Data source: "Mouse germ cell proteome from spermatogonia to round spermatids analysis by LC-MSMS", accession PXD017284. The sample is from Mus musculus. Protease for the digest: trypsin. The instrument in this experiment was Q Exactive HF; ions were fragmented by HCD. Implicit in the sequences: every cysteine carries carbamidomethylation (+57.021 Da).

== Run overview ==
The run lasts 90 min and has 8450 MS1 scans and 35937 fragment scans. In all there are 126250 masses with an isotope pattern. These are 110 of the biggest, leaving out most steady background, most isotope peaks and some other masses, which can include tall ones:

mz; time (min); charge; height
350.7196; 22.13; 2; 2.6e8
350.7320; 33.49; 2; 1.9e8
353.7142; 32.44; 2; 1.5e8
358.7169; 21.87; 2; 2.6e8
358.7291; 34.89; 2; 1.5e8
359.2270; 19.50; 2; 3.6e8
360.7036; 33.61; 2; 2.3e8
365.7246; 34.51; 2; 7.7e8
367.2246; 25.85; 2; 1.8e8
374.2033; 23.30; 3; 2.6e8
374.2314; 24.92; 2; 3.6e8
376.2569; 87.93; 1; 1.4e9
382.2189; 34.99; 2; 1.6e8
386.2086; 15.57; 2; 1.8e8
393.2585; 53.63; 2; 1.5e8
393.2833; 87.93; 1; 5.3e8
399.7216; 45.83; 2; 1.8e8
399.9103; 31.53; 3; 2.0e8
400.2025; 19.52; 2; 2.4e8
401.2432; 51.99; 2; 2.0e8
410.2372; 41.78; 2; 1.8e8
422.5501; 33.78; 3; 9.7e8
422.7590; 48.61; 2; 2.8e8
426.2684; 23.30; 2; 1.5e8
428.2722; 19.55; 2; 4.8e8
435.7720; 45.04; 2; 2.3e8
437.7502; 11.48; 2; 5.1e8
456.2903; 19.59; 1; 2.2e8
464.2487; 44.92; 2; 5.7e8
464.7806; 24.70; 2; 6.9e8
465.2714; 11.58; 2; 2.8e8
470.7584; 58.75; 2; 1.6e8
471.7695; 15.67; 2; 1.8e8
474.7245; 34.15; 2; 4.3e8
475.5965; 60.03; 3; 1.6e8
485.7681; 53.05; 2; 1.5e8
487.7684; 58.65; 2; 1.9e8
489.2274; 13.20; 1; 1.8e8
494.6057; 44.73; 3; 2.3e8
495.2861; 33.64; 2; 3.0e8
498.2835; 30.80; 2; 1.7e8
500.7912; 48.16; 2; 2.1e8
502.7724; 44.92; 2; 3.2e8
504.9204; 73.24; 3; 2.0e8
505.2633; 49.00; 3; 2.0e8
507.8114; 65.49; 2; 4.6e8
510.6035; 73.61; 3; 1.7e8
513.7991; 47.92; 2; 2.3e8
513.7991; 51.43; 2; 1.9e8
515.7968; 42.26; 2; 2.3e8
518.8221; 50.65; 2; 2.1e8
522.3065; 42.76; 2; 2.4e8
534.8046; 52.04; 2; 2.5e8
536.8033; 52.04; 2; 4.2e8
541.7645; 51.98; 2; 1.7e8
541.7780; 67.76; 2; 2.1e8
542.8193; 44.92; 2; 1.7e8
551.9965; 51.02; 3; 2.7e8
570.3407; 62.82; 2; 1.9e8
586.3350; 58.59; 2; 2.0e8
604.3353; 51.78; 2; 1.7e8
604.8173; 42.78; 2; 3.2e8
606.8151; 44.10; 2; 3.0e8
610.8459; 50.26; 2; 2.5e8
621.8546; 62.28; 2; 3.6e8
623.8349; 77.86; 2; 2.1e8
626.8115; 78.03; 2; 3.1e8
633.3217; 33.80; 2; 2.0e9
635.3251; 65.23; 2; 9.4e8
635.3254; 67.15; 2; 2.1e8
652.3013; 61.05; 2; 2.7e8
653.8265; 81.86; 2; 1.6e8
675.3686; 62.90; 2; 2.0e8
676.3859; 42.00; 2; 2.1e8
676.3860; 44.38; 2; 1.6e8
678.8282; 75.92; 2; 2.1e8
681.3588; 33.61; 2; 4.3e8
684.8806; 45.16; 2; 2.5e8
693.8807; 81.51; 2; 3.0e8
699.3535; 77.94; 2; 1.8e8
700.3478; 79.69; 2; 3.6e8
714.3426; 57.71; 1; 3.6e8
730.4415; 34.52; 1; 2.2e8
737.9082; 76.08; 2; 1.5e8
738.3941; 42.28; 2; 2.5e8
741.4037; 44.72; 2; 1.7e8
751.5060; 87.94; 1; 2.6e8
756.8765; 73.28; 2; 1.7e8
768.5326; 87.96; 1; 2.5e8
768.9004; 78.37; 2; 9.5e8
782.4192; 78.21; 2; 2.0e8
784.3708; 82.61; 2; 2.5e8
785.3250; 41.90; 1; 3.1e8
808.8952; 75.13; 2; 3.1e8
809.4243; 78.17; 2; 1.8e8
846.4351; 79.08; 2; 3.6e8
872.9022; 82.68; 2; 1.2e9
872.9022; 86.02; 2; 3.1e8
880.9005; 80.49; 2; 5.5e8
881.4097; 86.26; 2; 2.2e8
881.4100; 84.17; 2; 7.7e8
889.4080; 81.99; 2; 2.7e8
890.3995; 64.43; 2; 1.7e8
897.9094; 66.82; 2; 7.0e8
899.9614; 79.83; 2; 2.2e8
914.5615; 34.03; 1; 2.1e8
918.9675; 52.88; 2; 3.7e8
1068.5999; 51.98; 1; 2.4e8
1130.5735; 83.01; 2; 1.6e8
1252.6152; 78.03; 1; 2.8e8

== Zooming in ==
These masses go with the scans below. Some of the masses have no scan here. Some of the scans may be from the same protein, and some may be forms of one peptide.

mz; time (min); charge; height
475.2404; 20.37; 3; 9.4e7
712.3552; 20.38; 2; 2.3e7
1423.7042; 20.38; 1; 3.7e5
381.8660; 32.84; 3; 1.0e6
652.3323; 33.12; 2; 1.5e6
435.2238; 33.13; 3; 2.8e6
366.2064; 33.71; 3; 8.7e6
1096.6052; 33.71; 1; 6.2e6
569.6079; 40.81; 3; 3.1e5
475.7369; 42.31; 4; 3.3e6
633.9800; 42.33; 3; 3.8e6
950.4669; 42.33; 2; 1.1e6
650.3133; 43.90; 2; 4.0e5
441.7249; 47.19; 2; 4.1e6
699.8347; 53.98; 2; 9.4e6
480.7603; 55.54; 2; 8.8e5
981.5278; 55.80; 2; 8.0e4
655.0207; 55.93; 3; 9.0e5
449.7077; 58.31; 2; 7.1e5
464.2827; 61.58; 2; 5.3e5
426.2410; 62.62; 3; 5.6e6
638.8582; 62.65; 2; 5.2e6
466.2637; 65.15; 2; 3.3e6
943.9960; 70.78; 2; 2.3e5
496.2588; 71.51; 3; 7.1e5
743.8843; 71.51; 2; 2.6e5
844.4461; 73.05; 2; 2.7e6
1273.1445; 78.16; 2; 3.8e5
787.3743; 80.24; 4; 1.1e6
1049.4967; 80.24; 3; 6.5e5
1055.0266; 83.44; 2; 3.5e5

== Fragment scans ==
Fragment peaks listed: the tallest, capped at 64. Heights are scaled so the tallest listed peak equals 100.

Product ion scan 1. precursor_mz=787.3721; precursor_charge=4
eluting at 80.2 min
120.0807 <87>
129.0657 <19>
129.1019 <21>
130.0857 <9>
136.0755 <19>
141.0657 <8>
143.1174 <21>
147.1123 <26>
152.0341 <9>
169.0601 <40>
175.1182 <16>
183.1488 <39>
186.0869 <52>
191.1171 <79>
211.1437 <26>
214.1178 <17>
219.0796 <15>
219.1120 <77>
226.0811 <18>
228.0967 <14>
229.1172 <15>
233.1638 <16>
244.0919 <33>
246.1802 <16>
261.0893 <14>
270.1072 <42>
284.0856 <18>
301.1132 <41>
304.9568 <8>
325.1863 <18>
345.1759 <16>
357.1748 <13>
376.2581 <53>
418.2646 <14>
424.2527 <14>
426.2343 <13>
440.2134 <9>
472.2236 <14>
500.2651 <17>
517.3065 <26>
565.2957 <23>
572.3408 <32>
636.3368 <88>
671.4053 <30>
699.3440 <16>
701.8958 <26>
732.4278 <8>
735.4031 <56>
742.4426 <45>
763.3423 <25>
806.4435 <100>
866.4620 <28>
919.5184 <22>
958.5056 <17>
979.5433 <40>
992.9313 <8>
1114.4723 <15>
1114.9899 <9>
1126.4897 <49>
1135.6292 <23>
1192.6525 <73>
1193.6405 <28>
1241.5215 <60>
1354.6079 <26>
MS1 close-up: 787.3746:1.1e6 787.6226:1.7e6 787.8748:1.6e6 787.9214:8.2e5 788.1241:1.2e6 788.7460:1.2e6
Fragment matches:
- 147.1123: y(1)+
- 246.1802: y(2)+
- 418.2646: y(4)+
- 565.2957: y(5)+
- 636.3368: y(6)+
- 735.4031: y(7)+
- 806.4435: y(8)+
- 919.5184: y(9)+
- 186.0869: b(2)+
- 301.1132: b(3)+
- 992.9313: b(17)++
- 1114.4723: b(19)++
- 129.1019: y(1)-H2O+
- 130.0857: y(1)-NH3+
- 572.3408: y(6)-CH4SO+
- 671.4053: y(7)-CH4SO+
- 742.4426: y(8)-CH4SO+
- 169.0601: b(2)-NH3+
- 284.0856: b(3)-NH3+
- 357.1748: int. INE
Suggested sequence: GQDMETEAHQNKLEEMINELAVAM[Oxidation]TAVK (strong, 90%)
Protein: Transmembrane emp24 domain-containing protein 2 (Tmed2, Q9R0Q3)
Another precursor seems to contribute: GDPLGGVISNYLLEK/2 at m/z 787.92, with b(3)+ 270.1072, b(5)+ 440.2134, y(7)+ 866.4620, y(8)+ 979.5433, y(10)+ 1135.6292, y(11)+ 1192.6525

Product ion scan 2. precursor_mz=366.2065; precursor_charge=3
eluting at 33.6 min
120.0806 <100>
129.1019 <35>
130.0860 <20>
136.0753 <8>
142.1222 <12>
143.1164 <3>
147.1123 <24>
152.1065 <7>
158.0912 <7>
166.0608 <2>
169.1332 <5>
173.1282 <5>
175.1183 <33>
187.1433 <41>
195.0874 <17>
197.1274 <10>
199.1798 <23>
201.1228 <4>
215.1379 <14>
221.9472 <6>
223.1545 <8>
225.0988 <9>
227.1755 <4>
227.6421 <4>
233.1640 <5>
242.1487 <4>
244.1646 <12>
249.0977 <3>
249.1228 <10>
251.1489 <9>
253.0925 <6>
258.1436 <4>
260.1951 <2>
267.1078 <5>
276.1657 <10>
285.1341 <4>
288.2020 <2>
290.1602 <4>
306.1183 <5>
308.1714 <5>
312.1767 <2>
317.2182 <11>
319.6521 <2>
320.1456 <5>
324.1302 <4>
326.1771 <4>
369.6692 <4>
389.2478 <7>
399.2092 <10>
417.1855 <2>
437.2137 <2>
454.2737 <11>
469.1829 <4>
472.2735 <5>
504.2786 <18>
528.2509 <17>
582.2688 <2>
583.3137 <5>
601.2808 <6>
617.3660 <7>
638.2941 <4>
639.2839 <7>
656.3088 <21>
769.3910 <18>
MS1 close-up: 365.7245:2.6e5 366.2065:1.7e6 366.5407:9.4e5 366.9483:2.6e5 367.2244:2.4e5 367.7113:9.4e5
Fragment matches:
- 175.1183: y(1)+
- 312.1767: y(2)+
- 399.2092: y(3)+
- 528.2509: y(4)+
- 656.3088: y(5)+
- 769.3910: y(6)+
- 215.1379: b(2)+
- 158.0912: y(1)-NH3+
- 638.2941: y(5)-H2O+
- 639.2839: y(5)-NH3+
- 319.6521: y(5)-H2O++
- 320.1456: y(5)-NH3++
- 197.1274: b(2)-H2O+
- 187.1433: a(2)+
Suggested sequence: LTLLQESHR (very strong, 99%)
Protein: Intron Large complex component GCFC2 (Gcfc2, Q8BKT3)

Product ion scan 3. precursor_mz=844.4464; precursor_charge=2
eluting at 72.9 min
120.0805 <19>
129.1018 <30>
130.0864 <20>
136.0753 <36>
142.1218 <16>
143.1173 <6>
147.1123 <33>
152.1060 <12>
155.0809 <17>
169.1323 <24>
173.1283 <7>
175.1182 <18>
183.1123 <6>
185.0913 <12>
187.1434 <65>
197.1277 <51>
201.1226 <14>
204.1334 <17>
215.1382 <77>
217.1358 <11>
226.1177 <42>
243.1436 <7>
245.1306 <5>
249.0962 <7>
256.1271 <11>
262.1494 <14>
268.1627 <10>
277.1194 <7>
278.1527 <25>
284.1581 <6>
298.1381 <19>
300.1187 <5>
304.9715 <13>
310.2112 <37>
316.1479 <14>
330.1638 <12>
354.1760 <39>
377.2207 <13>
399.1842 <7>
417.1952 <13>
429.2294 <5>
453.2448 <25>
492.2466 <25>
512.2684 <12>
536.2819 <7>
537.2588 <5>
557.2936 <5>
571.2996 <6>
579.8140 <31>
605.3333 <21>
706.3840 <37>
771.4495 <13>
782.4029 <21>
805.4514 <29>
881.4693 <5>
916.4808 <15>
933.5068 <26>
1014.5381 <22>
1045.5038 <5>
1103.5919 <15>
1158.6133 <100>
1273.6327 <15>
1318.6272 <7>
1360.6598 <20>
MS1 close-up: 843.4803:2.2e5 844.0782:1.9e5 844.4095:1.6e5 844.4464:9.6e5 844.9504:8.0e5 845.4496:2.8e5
Fragment matches:
- 147.1123: y(1)+
- 278.1527: y(2)+
- 377.2207: y(3)+
- 492.2466: y(4)+
- 605.3333: y(5)+
- 706.3840: y(6)+
- 805.4514: y(7)+
- 933.5068: y(8)+
- 1158.6133: y(10)+
- 579.8140: y(10)++
- 1273.6327: y(11)+
- 1360.6598: y(12)+
- 215.1382: b(2)+
- 129.1018: y(1)-H2O+
- 130.0864: y(1)-NH3+
- 916.4808: y(8)-NH3+
- 571.2996: y(10)-NH3++
- 197.1277: b(2)-H2O+
- 310.2112: b(3)-H2O+
- 512.2684: b(5)-H2O+
- 187.1434: a(2)+
- 173.1283: int. LS-CO
- 183.1123: int. LS-H2O
- 201.1226: int. LS
- 226.1177: int. PQ
- 298.1381: int. LSD-H2O
- 300.1187: int. SDP
- 316.1479: int. LSD
- 330.1638: int. TLD
- 354.1760: int. PQQ
- 417.1952: int. TLSD
- 453.2448: int. PQQV
Suggested sequence: LTLSDPQQVTLDVMK (very strong, 99%)
Protein: Lysine-specific demethylase 5A (Kdm5a, Q3UXZ9)

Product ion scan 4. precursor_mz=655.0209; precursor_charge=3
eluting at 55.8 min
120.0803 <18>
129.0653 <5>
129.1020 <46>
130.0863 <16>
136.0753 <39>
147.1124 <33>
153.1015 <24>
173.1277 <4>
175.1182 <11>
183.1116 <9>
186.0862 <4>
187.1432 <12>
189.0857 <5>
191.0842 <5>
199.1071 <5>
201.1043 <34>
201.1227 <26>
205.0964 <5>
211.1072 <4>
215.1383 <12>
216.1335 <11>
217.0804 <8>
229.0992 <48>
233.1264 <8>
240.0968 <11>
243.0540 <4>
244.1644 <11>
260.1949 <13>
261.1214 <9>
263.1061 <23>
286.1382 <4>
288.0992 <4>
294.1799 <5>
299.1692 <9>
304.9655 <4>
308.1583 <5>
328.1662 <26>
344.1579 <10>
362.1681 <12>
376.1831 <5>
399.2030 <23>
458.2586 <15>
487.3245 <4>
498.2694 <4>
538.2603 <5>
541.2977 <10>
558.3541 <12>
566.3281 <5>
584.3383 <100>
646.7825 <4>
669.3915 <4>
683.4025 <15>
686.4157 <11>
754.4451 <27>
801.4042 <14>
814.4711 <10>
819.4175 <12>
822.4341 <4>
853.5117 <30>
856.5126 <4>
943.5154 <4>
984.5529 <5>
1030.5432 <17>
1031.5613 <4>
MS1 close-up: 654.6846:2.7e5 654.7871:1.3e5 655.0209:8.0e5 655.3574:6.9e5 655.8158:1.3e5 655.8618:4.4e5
Fragment matches:
- 147.1124: y(1)+
- 260.1949: y(2)+
- 187.1432: y(3)++
- 487.3245: y(4)+
- 244.1644: y(4)++
- 558.3541: y(5)+
- 686.4157: y(6)+
- 814.4711: y(7)+
- 943.5154: y(8)+
- 1030.5432: y(9)+
- 216.1335: b(2)+
- 458.2586: b(4)+
- 819.4175: b(7)+
- 129.1020: y(1)-H2O+
- 130.0863: y(1)-NH3+
- 669.3915: y(6)-NH3+
- 199.1071: b(2)-NH3+
- 801.4042: b(7)-H2O+
- 299.1692: int. ANL
- 344.1579: int. PYT-H2O
- 362.1681: int. PYT
- 136.0753: imm(Y)
Suggested sequence: SKLEPYTLSEQQANLIK selected as M+1 (very strong, 99%)
Protein: E3 ubiquitin-protein ligase UHRF1 (Uhrf1, Q8VDF2)

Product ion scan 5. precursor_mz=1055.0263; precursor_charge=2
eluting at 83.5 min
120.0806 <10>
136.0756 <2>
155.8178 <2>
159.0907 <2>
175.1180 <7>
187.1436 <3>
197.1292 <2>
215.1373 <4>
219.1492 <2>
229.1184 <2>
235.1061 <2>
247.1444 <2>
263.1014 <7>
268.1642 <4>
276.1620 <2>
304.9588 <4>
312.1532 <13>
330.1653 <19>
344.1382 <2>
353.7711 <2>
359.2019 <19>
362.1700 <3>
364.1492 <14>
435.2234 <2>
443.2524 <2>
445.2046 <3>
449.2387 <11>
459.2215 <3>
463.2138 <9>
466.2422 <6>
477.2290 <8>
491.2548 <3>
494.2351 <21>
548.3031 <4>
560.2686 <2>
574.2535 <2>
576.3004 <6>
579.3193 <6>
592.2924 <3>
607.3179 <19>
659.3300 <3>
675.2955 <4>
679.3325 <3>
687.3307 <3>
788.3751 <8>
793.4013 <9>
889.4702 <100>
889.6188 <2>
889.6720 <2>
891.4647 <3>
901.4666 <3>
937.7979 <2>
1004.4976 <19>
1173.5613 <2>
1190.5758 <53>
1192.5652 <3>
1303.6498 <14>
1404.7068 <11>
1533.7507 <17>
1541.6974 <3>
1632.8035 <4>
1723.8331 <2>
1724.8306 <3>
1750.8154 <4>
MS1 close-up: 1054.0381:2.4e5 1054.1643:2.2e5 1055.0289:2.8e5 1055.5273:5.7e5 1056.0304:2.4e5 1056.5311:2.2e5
Fragment matches:
- 175.1180: y(1)+
- 276.1620: y(2)+
- 491.2548: y(4)+
- 679.3325: y(6)+
- 889.4702: y(8)+
- 1004.4976: y(9)+
- 1190.5758: y(10)+
- 1303.6498: y(11)+
- 1404.7068: y(12)+
- 1533.7507: y(13)+
- 1632.8035: y(14)+
- 215.1373: b(2)+
- 330.1653: b(3)+
- 477.2290: b(4)+
- 576.3004: b(5)+
- 494.2351: y(9)-NH3++
- 1173.5613: y(10)-NH3+
- 197.1292: b(2)-H2O+
- 312.1532: b(3)-H2O+
- 459.2215: b(4)-H2O+
- 687.3307: b(6)-H2O+
- 788.3751: b(7)-H2O+
- 901.4666: b(8)-H2O+
- 187.1436: a(2)+
- 449.2387: a(4)+
- 548.3031: a(5)+
- 219.1492: int. FV-CO
- 229.1184: int. VE
- 235.1061: int. DF-CO
- 247.1444: int. FV
- 263.1014: int. DF
- 362.1700: int. DFV
- 364.1492: int. TDF
- 463.2138: int. TDFV
- 120.0806: imm(F)
- 159.0907: imm(W)
Suggested sequence: LTDFVETIWDPLSTSQTR (very strong, 99%)
Protein: Intron Large complex component GCFC2 (Gcfc2, Q8BKT3)

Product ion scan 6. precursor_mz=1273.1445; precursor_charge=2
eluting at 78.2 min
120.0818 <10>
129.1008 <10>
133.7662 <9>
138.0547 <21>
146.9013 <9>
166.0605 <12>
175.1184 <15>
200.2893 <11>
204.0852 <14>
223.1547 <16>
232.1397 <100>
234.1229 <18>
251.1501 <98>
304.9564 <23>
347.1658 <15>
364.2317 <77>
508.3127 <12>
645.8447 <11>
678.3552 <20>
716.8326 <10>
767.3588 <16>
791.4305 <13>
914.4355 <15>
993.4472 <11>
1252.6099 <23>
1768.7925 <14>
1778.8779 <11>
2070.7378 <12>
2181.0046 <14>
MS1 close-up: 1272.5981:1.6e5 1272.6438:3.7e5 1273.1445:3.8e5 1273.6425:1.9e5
Fragment matches:
- 175.1184: y(1)+
- 232.1397: y(2)+
- 347.1658: y(3)+
- 767.3588: y(7)+
- 914.4355: y(8)+
- 251.1501: b(2)+
- 364.2317: b(3)+
- 678.3552: b(6)+
- 791.4305: b(7)+
- 223.1547: a(2)+
- 120.0818: imm(F)
Suggested sequence: LHIAQDINQENLQLFLGSYN[Deamidated]GR selected as M+1 (strong, 90%)
Protein: Protein NDRG3 (Ndrg3, Q9QYF9)

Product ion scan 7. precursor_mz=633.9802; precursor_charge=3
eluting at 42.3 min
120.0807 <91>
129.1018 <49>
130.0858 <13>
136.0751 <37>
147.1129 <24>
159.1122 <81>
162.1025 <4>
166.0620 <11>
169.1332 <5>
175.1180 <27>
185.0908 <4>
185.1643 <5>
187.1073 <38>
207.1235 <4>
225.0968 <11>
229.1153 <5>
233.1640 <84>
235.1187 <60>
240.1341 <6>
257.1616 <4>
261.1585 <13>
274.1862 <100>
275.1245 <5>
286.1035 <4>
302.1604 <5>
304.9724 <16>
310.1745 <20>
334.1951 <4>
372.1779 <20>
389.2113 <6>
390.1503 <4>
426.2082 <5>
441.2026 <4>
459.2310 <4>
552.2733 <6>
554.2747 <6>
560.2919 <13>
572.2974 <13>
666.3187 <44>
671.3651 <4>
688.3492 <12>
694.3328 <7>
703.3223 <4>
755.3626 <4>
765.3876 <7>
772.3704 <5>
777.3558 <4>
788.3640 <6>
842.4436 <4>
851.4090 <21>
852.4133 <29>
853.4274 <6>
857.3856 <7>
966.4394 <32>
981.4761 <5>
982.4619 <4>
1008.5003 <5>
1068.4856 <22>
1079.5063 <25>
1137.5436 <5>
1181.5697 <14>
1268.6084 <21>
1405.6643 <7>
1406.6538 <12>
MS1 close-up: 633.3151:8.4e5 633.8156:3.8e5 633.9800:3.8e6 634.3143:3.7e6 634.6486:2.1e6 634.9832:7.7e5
Fragment matches:
- 175.1180: y(1)+
- 274.1862: y(2)+
- 389.2113: y(3)+
- 552.2733: y(4)+
- 666.3187: y(5)+
- 765.3876: y(6)+
- 852.4133: y(7)+
- 981.4761: y(8)+
- 1068.4856: y(9)+
- 1181.5697: y(10)+
- 1268.6084: y(11)+
- 1405.6643: y(12)+
- 261.1585: b(2)+
- 257.1616: y(2)-NH3+
- 694.3328: y(12)-H2O++
- 233.1640: a(2)+
- 159.1122: int. SV-CO
- 187.1073: int. SV
- 207.1235: int. PH-CO
- 225.0968: int. HS
- 235.1187: int. PH
- 275.1245: int. HH
- 372.1779: int. PHH
- 120.0807: imm(F)
- 136.0751: imm(Y)
Suggested sequence: IFPHHSISESVNYDVR (very strong, 99%)
Protein: Nuclear pore complex protein Nup133 (Nup133, Q8R0G9)

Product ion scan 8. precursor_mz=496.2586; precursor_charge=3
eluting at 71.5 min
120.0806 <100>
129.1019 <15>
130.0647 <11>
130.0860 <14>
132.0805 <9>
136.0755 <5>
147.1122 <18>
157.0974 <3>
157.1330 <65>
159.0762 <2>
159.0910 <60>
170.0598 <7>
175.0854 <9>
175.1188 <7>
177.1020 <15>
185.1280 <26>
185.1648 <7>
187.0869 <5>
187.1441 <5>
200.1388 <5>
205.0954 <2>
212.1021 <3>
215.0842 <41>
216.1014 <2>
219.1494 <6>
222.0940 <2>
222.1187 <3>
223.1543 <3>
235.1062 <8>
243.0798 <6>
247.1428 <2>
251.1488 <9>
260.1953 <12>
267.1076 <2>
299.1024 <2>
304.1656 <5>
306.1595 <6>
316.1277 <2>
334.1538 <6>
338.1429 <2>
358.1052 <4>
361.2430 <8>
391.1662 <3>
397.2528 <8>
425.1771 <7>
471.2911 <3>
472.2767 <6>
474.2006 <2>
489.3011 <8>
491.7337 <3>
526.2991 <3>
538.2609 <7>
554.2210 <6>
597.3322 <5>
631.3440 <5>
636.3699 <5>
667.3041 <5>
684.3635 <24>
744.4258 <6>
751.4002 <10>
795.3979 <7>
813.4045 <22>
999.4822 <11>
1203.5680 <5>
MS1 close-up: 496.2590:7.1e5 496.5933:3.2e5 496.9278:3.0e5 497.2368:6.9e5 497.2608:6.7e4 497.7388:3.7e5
Fragment matches:
- 147.1122: y(1)+
- 260.1953: y(2)+
- 397.2528: y(3)+
- 526.2991: y(4)+
- 597.3322: y(5)+
- 684.3635: y(6)+
- 813.4045: y(7)+
- 999.4822: y(8)+
- 1203.5680: y(10)+
- 185.1280: b(2)+
- 129.1019: y(1)-H2O+
- 130.0860: y(1)-NH3+
- 795.3979: y(7)-H2O+
- 491.7337: y(8)-NH3++
- 157.1330: a(2)+
- 157.0974: int. VG
- 159.0762: int. SA
- 177.1020: int. GF-CO
- 205.0954: int. GF
- 223.1543: int. HL-CO
- 251.1488: int. HL
- 267.1076: int. EH
- 304.1656: int. VGF
- 306.1595: int. FW-CO
- 316.1277: int. WE
- 334.1538: int. FW
- 338.1429: int. AEH
- 425.1771: int. SAEH
- 120.0806: imm(F)
- 159.0910: imm(W)
Suggested sequence: ALVGFWESAEHLK (very strong, 99%)
Protein: Sorting nexin-25 (Snx25, Q3ZT31)

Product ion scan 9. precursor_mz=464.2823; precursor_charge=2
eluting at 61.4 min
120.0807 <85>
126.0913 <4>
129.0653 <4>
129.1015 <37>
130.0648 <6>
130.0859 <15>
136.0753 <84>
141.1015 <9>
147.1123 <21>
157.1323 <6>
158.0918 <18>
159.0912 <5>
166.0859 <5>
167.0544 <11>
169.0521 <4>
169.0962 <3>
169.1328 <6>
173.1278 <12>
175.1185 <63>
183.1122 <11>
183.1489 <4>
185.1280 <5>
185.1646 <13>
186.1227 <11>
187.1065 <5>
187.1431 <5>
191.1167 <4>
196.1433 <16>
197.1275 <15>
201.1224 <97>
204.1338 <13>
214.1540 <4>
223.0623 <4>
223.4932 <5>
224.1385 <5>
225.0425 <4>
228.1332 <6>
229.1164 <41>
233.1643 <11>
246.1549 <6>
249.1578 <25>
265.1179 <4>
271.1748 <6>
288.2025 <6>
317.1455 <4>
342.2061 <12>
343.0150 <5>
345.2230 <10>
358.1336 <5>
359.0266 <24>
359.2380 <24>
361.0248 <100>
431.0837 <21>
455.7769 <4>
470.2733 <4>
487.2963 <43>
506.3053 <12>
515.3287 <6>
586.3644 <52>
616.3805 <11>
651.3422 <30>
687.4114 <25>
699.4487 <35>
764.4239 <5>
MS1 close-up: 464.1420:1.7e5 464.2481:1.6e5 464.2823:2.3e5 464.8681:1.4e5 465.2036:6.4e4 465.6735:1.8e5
Fragment matches:
- 175.1185: y(1)+
- 288.2025: y(2)+
- 359.2380: y(3)+
- 487.2963: y(4)+
- 586.3644: y(5)+
- 699.4487: y(6)+
- 229.1164: b(2)+
- 158.0918: y(1)-NH3+
- 271.1748: y(2)-NH3+
- 470.2733: y(4)-NH3+
- 201.1224: a(2)+
Suggested sequence: DLLVQALR (very strong, 99%)
Protein: SUN domain-containing protein 1 (Sun1, Q9D666)

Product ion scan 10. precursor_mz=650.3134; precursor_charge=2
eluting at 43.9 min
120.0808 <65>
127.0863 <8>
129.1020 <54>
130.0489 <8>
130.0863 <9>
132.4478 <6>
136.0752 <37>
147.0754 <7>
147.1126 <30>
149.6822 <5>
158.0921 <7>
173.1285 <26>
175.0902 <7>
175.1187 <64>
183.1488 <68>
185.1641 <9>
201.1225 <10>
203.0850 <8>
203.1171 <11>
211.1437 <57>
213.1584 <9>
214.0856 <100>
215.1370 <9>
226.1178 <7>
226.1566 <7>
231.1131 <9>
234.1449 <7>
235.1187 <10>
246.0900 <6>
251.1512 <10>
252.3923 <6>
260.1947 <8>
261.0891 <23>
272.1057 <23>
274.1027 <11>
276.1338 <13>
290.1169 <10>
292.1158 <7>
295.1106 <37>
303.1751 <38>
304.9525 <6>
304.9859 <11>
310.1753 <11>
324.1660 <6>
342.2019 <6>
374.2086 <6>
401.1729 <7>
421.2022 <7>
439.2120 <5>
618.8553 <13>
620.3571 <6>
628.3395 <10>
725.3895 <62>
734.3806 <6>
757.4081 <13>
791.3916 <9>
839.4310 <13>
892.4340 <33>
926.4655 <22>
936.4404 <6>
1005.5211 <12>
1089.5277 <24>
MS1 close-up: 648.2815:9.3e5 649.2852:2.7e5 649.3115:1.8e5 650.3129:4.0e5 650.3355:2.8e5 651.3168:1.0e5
Fragment matches:
- 147.1126: y(1)+
- 234.1449: y(2)+
- 791.3916: y(8)+
- 892.4340: y(9)+
- 1005.5211: y(10)+
- 295.1106: b(2)+
- 129.1020: y(1)-H2O+
- 130.0863: y(1)-NH3+
- 231.1131: b(2)-CH4SO+
- 1089.5277: b(11)-CH4SO+
- 120.0808: imm(F)
Suggested sequence: FM[Oxidation]ITGGSLQDSK (very strong, 99%)
Protein: Deoxyribonuclease TATDN1 (Tatdn1, Q6P8M1)

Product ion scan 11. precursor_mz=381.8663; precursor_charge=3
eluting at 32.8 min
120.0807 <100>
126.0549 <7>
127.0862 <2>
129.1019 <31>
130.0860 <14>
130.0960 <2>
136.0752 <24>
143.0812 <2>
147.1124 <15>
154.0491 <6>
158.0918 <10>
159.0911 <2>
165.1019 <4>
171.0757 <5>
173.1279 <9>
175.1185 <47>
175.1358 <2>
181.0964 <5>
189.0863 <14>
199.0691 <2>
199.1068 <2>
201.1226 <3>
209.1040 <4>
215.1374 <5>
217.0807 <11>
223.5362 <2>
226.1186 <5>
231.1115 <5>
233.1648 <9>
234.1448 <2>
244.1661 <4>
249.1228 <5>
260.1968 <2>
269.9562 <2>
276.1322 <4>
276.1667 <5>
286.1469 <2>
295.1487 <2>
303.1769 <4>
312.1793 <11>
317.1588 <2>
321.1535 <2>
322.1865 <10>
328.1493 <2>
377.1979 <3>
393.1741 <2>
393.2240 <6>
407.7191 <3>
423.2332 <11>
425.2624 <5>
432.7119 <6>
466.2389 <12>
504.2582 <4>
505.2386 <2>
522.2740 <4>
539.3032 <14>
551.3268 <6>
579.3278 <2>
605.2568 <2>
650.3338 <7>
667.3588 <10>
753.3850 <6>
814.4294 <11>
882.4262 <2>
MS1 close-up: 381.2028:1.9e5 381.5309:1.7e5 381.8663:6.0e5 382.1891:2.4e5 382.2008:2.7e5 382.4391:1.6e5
Fragment matches:
- 175.1185: y(1)+
- 312.1793: y(2)+
- 425.2624: y(3)+
- 539.3032: y(4)+
- 667.3588: y(5)+
- 814.4294: y(6)+
- 407.7191: y(6)++
- 201.1226: b(2)+
- 158.0918: y(1)-NH3+
- 295.1487: y(2)-NH3+
- 522.2740: y(4)-NH3+
- 650.3338: y(5)-NH3+
- 173.1279: a(2)+
- 189.0863: int. SE-CO
- 199.0691: int. SE-H2O
- 217.0807: int. SE
- 276.1322: int. FQ
- 120.0807: imm(F)
Suggested sequence: LSEFQNLHR (very strong, 99%)
Protein: Sorting nexin-25 (Snx25, Q3ZT31)

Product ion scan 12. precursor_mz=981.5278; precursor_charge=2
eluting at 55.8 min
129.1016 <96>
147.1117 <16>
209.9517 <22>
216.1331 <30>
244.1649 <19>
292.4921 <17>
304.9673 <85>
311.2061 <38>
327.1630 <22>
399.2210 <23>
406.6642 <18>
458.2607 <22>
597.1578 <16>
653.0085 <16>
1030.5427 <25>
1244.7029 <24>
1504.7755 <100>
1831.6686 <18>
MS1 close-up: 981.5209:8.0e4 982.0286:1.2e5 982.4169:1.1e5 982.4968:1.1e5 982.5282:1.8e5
Fragment matches:
- 147.1117: y(1)+
- 1030.5427: y(9)+
- 1244.7029: y(11)+
- 1504.7755: y(13)+
- 216.1331: b(2)+
- 458.2607: b(4)+
- 129.1016: y(1)-H2O+
- 311.2061: b(3)-H2O+
Suggested sequence: SKLEPYTLSEQQANLIK (strong, 90%)
Protein: E3 ubiquitin-protein ligase UHRF1 (Uhrf1, Q8VDF2)

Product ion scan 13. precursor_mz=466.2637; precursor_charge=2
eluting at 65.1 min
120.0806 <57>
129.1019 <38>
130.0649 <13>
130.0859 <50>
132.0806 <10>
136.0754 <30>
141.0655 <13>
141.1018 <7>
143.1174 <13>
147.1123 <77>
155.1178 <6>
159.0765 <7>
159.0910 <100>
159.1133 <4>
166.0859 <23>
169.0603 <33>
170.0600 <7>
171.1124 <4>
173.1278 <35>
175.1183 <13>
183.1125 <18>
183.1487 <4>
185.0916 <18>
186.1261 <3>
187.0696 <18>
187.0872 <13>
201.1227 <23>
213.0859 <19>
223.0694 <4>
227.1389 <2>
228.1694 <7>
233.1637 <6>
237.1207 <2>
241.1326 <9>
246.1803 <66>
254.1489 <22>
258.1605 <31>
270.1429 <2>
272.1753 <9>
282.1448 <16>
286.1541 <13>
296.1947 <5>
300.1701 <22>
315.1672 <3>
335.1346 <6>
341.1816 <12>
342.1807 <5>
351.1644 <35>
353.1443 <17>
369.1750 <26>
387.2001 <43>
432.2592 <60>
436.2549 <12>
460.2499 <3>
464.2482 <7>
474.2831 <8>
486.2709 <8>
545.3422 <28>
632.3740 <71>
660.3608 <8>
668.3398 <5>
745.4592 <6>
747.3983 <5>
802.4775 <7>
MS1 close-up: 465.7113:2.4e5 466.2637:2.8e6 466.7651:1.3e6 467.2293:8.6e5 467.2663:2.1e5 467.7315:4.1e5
Fragment matches:
- 147.1123: y(1)+
- 246.1803: y(2)+
- 432.2592: y(3)+
- 545.3422: y(4)+
- 632.3740: y(5)+
- 745.4592: y(6)+
- 802.4775: y(7)+
- 187.0696: b(2)+
- 129.1019: y(1)-H2O+
- 130.0859: y(1)-NH3+
- 228.1694: y(2)-H2O+
- 169.0603: b(2)-H2O+
- 282.1448: b(3)-H2O+
- 369.1750: b(4)-H2O+
- 668.3398: b(6)-H2O+
- 159.0765: a(2)+
- 143.1174: int. GL-CO
- 171.1124: int. GL
- 173.1278: int. LS-CO
- 183.1125: int. LS-H2O
- 201.1227: int. LS
- 258.1605: int. WV-CO
- 272.1753: int. LW-CO
- 286.1541: int. WV
- 300.1701: int. LW
- 387.2001: int. SLW
- 486.2709: int. SLWV
- 159.0910: imm(W)
Suggested sequence: EGLSLWVK (very strong, 99%)
Protein: SUN domain-containing protein 1 (Sun1, Q9D666)

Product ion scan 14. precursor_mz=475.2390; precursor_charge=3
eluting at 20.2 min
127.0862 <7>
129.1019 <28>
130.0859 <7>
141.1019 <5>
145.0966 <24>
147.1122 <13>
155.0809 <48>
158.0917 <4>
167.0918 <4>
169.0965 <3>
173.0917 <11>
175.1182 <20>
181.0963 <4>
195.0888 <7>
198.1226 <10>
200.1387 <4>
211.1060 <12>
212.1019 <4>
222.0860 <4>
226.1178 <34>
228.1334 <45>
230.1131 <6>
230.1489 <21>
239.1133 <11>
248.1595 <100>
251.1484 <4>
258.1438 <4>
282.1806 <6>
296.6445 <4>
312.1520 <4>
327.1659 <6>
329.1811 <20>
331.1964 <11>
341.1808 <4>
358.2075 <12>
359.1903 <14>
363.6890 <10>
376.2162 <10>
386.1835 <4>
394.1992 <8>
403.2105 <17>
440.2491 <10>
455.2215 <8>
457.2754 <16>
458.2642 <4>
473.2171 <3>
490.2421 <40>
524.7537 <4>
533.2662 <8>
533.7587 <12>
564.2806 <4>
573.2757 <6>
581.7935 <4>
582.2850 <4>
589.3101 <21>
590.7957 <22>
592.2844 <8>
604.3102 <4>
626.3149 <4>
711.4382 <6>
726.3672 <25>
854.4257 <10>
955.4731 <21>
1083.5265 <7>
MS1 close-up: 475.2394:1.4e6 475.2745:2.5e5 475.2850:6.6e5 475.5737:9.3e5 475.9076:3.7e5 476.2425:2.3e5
Fragment matches:
- 175.1182: y(1)+
- 403.2105: y(3)+
- 490.2421: y(4)+
- 589.3101: y(5)+
- 726.3672: y(6)+
- 363.6890: y(6)++
- 854.4257: y(7)+
- 955.4731: y(8)+
- 1083.5265: y(9)+
- 590.7957: y(10)++
- 394.1992: y(10)+++
- 626.3149: y(11)++
- 173.0917: b(2)+
- 341.1808: b(4)+
- 158.0917: y(1)-NH3+
- 386.1835: y(3)-NH3+
- 473.2171: y(4)-NH3+
- 533.2662: y(9)-H2O++
- 533.7587: y(9)-NH3++
- 581.7935: y(10)-H2O++
- 582.2850: y(10)-NH3++
- 155.0809: b(2)-H2O+
- 226.1178: b(3)-H2O+
- 145.0966: a(2)+
- 141.1019: int. AP-CO
- 169.0965: int. AP
- 212.1019: int. QT-H2O
- 230.1131: int. QT
- 327.1659: int. PQT
- 455.2215: int. PQTQ
- 592.2844: int. PQTQH
Suggested sequence: ATAPQTQHVSPMR (very strong, 99%)
Protein: Elongation factor 1-delta (Eef1d, P57776)

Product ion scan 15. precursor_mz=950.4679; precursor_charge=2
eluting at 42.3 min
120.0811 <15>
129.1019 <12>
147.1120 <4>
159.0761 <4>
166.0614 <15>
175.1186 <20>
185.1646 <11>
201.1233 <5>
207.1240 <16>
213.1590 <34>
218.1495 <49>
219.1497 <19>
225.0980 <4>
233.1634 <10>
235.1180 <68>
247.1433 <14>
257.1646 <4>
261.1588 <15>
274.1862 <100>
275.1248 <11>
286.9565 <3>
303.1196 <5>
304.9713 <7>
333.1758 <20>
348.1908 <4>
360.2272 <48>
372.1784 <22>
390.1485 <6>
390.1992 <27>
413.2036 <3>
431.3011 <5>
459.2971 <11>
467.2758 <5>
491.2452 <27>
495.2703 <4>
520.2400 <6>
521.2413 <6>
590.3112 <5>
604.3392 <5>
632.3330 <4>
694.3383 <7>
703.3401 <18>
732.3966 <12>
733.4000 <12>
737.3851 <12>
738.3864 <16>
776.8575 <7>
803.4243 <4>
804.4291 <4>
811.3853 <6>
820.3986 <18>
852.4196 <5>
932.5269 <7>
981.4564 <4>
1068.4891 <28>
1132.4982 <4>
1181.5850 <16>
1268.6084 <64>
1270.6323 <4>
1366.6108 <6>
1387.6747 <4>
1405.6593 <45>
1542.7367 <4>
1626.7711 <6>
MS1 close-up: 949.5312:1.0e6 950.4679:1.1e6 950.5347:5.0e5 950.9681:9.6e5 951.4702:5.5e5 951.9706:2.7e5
The same neutral mass as scan 7, at another charge and at about the same time. The peaks in common include that scan's y(1)+, y(2)+, y(7)+, y(8)+, y(9)+, y(10)+, y(11)+ and y(12)+.
Fragment matches:
- 175.1186: y(1)+
- 274.1862: y(2)+
- 852.4196: y(7)+
- 981.4564: y(8)+
- 491.2452: y(8)++
- 1068.4891: y(9)+
- 1181.5850: y(10)+
- 1268.6084: y(11)+
- 1405.6593: y(12)+
- 703.3401: y(12)++
- 1542.7367: y(13)+
- 820.3986: y(14)++
- 261.1588: b(2)+
- 495.2703: b(4)+
- 632.3330: b(5)+
- 1626.7711: b(14)+
- 257.1646: y(2)-NH3+
- 1387.6747: y(12)-H2O+
- 694.3383: y(12)-H2O++
- 811.3853: y(14)-H2O++
- 233.1634: a(2)+
- 467.2758: a(4)+
- 201.1233: int. SI
- 207.1240: int. PH-CO
- 225.0980: int. HS
- 235.1180: int. PH
- 275.1248: int. HH
- 372.1784: int. PHH
- 120.0811: imm(F)
Suggested sequence: IFPHHSISESVNYDVR (very strong, 99%)
Protein: Nuclear pore complex protein Nup133 (Nup133, Q8R0G9)

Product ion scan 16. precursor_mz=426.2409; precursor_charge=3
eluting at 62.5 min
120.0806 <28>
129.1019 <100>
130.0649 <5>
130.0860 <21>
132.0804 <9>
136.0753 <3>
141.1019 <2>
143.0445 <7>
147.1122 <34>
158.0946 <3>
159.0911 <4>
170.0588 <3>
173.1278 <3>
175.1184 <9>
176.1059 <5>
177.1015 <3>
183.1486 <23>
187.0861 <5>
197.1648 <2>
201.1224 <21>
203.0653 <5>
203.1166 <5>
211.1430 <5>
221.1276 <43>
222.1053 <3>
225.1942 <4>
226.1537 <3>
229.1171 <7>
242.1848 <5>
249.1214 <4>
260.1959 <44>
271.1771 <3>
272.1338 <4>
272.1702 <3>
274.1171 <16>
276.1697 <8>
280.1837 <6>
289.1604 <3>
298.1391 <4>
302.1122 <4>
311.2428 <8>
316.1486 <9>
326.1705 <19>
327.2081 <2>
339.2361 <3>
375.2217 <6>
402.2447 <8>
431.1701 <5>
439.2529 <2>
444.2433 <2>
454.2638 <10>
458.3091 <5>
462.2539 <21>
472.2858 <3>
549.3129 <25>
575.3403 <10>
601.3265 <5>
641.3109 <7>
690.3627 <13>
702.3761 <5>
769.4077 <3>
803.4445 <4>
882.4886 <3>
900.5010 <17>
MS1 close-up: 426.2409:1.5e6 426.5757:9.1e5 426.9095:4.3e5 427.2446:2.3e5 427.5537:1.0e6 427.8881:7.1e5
Fragment matches:
- 147.1122: y(1)+
- 260.1959: y(2)+
- 375.2217: y(3)+
- 462.2539: y(4)+
- 575.3403: y(5)+
- 690.3627: y(6)+
- 803.4445: y(7)+
- 900.5010: y(8)+
- 249.1214: b(2)+
- 702.3761: b(6)+
- 129.1019: y(1)-H2O+
- 130.0860: y(1)-NH3+
- 242.1848: y(2)-H2O+
- 444.2433: y(4)-H2O+
- 882.4886: y(8)-H2O+
- 221.1276: a(2)+
- 298.1391: int. DLS-H2O
- 316.1486: int. DLS
- 326.1705: int. PID
- 339.2361: int. KPI
- 439.2529: int. PIDL
- 454.2638: int. KPID
- 641.3109: int. PIDLSD
- 120.0806: imm(F)
Suggested sequence: TFKPIDLSDLK (very strong, 99%)
Protein: Mapk-regulated corepressor-interacting protein 1 (Mcrip1, Q3UGS4)

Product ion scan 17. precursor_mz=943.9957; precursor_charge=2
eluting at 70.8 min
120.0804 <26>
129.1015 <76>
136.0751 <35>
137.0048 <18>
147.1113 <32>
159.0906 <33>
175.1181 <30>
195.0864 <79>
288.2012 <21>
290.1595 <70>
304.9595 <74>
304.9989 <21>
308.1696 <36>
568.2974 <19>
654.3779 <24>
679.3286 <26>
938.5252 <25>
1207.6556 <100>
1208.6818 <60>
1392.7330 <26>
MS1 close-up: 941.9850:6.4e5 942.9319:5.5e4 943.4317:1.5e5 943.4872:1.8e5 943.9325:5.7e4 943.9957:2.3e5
Fragment matches:
- 175.1181: y(1)+
- 288.2012: y(2)+
- 938.5252: y(8)+
- 1207.6556: y(11)+
- 1392.7330: y(13)+
- 195.0864: b(2)+
- 308.1696: b(3)+
- 679.3286: b(6)+
- 290.1595: b(3)-H2O+
- 159.0906: imm(W)
Suggested sequence: HGLWGQPATPLPDVELR selected as M+1 (strong, 90%)
Protein: DNA polymerase subunit gamma-1 (Polg, P54099)

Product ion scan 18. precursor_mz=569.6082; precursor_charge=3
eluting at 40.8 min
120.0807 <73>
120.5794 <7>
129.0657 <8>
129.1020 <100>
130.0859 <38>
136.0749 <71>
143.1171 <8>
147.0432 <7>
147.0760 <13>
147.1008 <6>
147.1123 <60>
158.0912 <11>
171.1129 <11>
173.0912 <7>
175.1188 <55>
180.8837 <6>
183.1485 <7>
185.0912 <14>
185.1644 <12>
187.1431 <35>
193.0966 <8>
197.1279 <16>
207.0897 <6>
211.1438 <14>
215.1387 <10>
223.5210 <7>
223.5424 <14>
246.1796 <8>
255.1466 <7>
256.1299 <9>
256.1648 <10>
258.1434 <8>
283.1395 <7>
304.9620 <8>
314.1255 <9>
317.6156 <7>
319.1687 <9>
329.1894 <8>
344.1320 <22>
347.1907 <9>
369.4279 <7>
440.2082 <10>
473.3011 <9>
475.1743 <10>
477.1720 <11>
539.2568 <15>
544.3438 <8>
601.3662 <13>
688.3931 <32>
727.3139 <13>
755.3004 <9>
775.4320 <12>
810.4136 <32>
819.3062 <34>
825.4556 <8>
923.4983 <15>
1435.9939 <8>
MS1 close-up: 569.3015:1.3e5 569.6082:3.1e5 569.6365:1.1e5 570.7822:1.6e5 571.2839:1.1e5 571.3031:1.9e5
Fragment matches:
- 147.1123: y(1)+
- 246.1796: y(2)+
- 473.3011: y(5)+
- 544.3438: y(6)+
- 601.3662: y(7)+
- 688.3931: y(8)+
- 775.4320: y(9)+
- 317.6156: b(5)++
- 819.3062: b(8)+
- 129.1020: y(1)-H2O+
- 130.0859: y(1)-NH3+
- 258.1434: int. GLS
- 120.0807: imm(F)
Suggested sequence: M[Oxidation]FSHDGAGLSSGAGGLVK (very strong, 99%)
Protein: Rapamycin-insensitive companion of mTOR (Rictor, Q6QI06)

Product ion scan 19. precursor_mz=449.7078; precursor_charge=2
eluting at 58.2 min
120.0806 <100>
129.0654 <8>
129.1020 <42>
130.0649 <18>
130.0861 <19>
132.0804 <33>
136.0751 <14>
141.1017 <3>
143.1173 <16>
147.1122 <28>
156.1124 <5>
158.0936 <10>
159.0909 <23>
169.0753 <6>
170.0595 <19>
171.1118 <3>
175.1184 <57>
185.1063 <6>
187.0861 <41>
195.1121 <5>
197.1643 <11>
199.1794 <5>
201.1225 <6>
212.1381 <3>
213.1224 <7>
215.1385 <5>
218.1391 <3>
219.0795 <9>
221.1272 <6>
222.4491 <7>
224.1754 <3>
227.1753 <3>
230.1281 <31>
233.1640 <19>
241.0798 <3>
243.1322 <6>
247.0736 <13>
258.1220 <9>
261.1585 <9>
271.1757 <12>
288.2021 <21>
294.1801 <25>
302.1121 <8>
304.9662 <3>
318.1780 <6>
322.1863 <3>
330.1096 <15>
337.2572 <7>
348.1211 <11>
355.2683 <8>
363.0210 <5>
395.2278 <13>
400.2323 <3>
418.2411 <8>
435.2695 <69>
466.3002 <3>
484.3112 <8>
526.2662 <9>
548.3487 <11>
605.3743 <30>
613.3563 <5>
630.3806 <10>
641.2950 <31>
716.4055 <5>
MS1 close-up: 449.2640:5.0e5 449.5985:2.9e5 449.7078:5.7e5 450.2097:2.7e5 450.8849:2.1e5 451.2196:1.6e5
Fragment matches:
- 147.1122: y(1)+
- 294.1801: y(2)+
- 395.2278: y(3)+
- 526.2662: y(4)+
- 641.2950: y(5)+
- 258.1220: b(2)+
- 129.1020: y(1)-H2O+
- 130.0861: y(1)-NH3+
- 230.1281: a(2)+
- 330.1096: int. DMT-H2O
- 348.1211: int. DMT
- 120.0806: imm(F)
- 159.0909: imm(W)
Suggested sequence: AWDMTFK (very strong, 99%)
Protein: NACHT, LRR and PYD domains-containing protein 4C (Nlrp4c, Q3TKR3) (or a close relative)

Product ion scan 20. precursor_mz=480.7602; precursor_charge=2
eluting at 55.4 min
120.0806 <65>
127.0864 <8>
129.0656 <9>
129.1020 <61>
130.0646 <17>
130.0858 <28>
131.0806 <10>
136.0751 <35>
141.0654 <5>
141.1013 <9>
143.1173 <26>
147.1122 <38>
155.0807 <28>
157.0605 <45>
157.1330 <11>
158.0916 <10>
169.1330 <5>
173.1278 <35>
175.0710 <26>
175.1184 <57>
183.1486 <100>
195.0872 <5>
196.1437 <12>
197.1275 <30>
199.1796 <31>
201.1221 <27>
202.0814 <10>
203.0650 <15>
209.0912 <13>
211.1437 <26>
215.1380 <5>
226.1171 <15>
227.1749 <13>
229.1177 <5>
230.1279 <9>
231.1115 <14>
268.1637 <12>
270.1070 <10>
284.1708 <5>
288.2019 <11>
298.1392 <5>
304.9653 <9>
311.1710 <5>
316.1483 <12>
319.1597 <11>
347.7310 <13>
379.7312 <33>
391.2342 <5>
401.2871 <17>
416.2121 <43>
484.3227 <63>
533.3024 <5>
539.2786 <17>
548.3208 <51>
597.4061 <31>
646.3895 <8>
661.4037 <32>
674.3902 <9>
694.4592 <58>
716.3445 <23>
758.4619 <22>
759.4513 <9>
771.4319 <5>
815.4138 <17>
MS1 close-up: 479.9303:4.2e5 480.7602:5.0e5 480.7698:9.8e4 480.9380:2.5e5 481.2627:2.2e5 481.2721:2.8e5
Fragment matches:
- 175.1184: y(1)+
- 288.2019: y(2)+
- 401.2871: y(3)+
- 548.3208: y(4)+
- 661.4037: y(5)+
- 758.4619: y(6)+
- 379.7312: y(6)++
- 203.0650: b(2)+
- 158.0916: y(1)-NH3+
- 484.3227: y(4)-CH4SO+
- 597.4061: y(5)-CH4SO+
- 694.4592: y(6)-CH4SO+
- 347.7310: y(6)-CH4SO++
- 175.0710: a(2)+
Suggested sequence: SDPIM[Oxidation]LLR (very strong, 99%)
Protein: Pyruvate dehydrogenase E1 component subunit alpha, testis-specific form, mitochondrial (Pdha2, P35487)

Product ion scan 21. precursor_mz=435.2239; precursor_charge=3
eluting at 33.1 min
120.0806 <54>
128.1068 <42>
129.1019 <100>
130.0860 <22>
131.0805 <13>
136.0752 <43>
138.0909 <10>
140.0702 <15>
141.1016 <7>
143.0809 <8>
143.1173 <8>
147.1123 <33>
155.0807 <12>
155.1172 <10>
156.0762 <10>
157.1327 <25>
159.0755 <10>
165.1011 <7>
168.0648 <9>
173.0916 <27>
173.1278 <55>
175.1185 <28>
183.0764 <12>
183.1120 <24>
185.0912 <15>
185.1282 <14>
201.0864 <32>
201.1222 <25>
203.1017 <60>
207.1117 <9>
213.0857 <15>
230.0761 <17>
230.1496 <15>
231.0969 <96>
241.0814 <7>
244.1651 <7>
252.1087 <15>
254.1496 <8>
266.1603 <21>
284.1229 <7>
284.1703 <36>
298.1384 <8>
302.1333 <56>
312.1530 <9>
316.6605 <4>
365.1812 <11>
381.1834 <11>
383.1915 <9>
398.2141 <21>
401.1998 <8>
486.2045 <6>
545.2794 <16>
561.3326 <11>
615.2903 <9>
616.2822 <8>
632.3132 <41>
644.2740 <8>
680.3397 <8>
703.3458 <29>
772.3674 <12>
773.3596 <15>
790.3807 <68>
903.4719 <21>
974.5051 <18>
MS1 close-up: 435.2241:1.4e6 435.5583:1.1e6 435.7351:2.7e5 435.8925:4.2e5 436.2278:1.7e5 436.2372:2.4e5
Fragment matches:
- 147.1123: y(1)+
- 284.1703: y(2)+
- 398.2141: y(3)+
- 545.2794: y(4)+
- 632.3132: y(5)+
- 316.6605: y(5)++
- 703.3458: y(6)+
- 790.3807: y(7)+
- 903.4719: y(8)+
- 974.5051: y(9)+
- 201.1222: b(2)+
- 401.1998: b(4)+
- 129.1019: y(1)-H2O+
- 130.0860: y(1)-NH3+
- 266.1603: y(2)-H2O+
- 381.1834: y(3)-NH3+
- 615.2903: y(5)-NH3+
- 772.3674: y(7)-H2O+
- 773.3596: y(7)-NH3+
- 183.1120: b(2)-H2O+
- 312.1530: b(3)-H2O+
- 383.1915: b(4)-H2O+
- 173.1278: a(2)+
- 284.1229: int. TEA-H2O
- 302.1333: int. TEA
- 486.2045: int. SFNH
- 120.0806: imm(F)
Suggested sequence: VTEALSASFNHK (very strong, 99%)
Protein: Lysine-specific demethylase 5A (Kdm5a, Q3UXZ9)

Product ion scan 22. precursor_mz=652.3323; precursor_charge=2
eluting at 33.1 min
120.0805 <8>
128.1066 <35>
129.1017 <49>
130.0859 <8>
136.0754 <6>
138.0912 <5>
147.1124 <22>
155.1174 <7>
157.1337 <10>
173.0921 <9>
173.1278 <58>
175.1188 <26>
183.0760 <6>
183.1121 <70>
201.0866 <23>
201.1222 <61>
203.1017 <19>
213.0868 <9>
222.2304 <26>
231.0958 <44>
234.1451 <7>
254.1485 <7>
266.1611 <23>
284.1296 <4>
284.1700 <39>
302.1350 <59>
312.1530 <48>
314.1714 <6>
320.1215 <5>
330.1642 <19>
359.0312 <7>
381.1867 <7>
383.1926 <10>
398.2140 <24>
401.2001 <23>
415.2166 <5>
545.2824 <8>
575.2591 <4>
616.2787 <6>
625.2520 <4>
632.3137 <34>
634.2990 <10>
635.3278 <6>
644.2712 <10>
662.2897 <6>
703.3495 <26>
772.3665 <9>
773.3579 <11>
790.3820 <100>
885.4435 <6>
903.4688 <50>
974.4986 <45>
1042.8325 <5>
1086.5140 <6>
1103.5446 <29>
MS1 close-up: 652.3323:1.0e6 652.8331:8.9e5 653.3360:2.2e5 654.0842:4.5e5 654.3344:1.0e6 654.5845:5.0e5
The same neutral mass as scan 21, in a different charge state and at about the same time. The peaks in common include scan 21's y(2)+, y(3)+, y(4)+, y(5)+, y(6)+, y(7)+, y(8)+ and y(9)+.
Fragment matches:
- 147.1124: y(1)+
- 284.1700: y(2)+
- 398.2140: y(3)+
- 545.2824: y(4)+
- 632.3137: y(5)+
- 703.3495: y(6)+
- 790.3820: y(7)+
- 903.4688: y(8)+
- 974.4986: y(9)+
- 1103.5446: y(10)+
- 201.1222: b(2)+
- 330.1642: b(3)+
- 401.2001: b(4)+
- 129.1017: y(1)-H2O+
- 130.0859: y(1)-NH3+
- 266.1611: y(2)-H2O+
- 381.1867: y(3)-NH3+
- 772.3665: y(7)-H2O+
- 773.3579: y(7)-NH3+
- 885.4435: y(8)-H2O+
- 1086.5140: y(10)-NH3+
- 183.1121: b(2)-H2O+
- 312.1530: b(3)-H2O+
- 383.1926: b(4)-H2O+
- 173.1278: a(2)+
- 173.0921: int. EA-CO
- 183.0760: int. EA-H2O
- 201.0866: int. EA
- 203.1017: int. TE-CO
- 213.0868: int. TE-H2O
- 231.0958: int. TE
- 302.1350: int. TEA
- 314.1714: int. EAL
- 415.2166: int. TEAL
- 120.0805: imm(F)
Suggested sequence: VTEALSASFNHK (very strong, 99%)
Protein: Lysine-specific demethylase 5A (Kdm5a, Q3UXZ9)

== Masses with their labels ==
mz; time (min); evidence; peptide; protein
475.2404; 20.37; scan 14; ATAPQTQHVSPMR; Eef1d
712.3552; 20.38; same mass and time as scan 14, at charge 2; ATAPQTQHVSPMR; Eef1d
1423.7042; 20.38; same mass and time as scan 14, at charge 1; ATAPQTQHVSPMR; Eef1d
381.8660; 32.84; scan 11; LSEFQNLHR; Snx25
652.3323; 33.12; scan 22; VTEALSASFNHK; Kdm5a
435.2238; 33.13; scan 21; VTEALSASFNHK; Kdm5a
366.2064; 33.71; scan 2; LTLLQESHR; Gcfc2
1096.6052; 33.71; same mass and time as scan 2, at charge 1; LTLLQESHR; Gcfc2
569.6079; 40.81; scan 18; M[Oxidation]FSHDGAGLSSGAGGLVK; Rictor
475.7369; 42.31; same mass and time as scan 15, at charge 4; IFPHHSISESVNYDVR; Nup133
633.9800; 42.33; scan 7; IFPHHSISESVNYDVR; Nup133
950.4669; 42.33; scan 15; IFPHHSISESVNYDVR; Nup133
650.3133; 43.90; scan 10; FM[Oxidation]ITGGSLQDSK; Tatdn1
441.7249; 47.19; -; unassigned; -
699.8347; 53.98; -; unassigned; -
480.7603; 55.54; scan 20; SDPIM[Oxidation]LLR; Pdha2
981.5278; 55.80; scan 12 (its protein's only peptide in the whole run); SKLEPYTLSEQQANLIK; Uhrf1 (rests on one peptide)
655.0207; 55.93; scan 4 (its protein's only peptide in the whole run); SKLEPYTLSEQQANLIK selected as M+1; Uhrf1 (rests on one peptide)
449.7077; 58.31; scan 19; AWDMTFK; Nlrp4c (or a close relative)
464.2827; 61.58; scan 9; DLLVQALR; Sun1
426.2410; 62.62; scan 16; TFKPIDLSDLK; Mcrip1
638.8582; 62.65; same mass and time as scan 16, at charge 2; TFKPIDLSDLK; Mcrip1
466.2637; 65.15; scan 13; EGLSLWVK; Sun1
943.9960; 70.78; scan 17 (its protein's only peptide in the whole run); HGLWGQPATPLPDVELR selected as M+1; Polg (rests on one peptide)
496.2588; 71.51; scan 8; ALVGFWESAEHLK; Snx25
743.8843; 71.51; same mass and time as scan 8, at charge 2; ALVGFWESAEHLK; Snx25
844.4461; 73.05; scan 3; LTLSDPQQVTLDVMK; Kdm5a
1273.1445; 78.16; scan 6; LHIAQDINQENLQLFLGSYN[Deamidated]GR selected as M+1; Ndrg3
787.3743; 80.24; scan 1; GQDMETEAHQNKLEEMINELAVAM[Oxidation]TAVK; Tmed2
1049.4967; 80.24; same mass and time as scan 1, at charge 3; GQDMETEAHQNKLEEMINELAVAM[Oxidation]TAVK; Tmed2
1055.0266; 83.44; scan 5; LTDFVETIWDPLSTSQTR; Gcfc2

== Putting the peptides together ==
- Scans 2 and 5: 2 peptides of Intron Large complex component GCFC2 (Gcfc2, Q8BKT3). These scans cover residues 268-276 and 551-568 of its 769 residues.
- Scans 3, 21 and 22: 2 peptides of Lysine-specific demethylase 5A (Kdm5a, Q3UXZ9). These scans cover residues 746-757 and 909-923 of its 1690 residues.
- Scans 8 and 11: 2 peptides of Sorting nexin-25 (Snx25, Q3ZT31). These scans cover residues 312-324 and 553-561 of its 840 residues.
- Scans 9 and 13: 2 peptides of SUN domain-containing protein 1 (Sun1, Q9D666). These scans cover residues 345-352 and 530-537 of its 913 residues.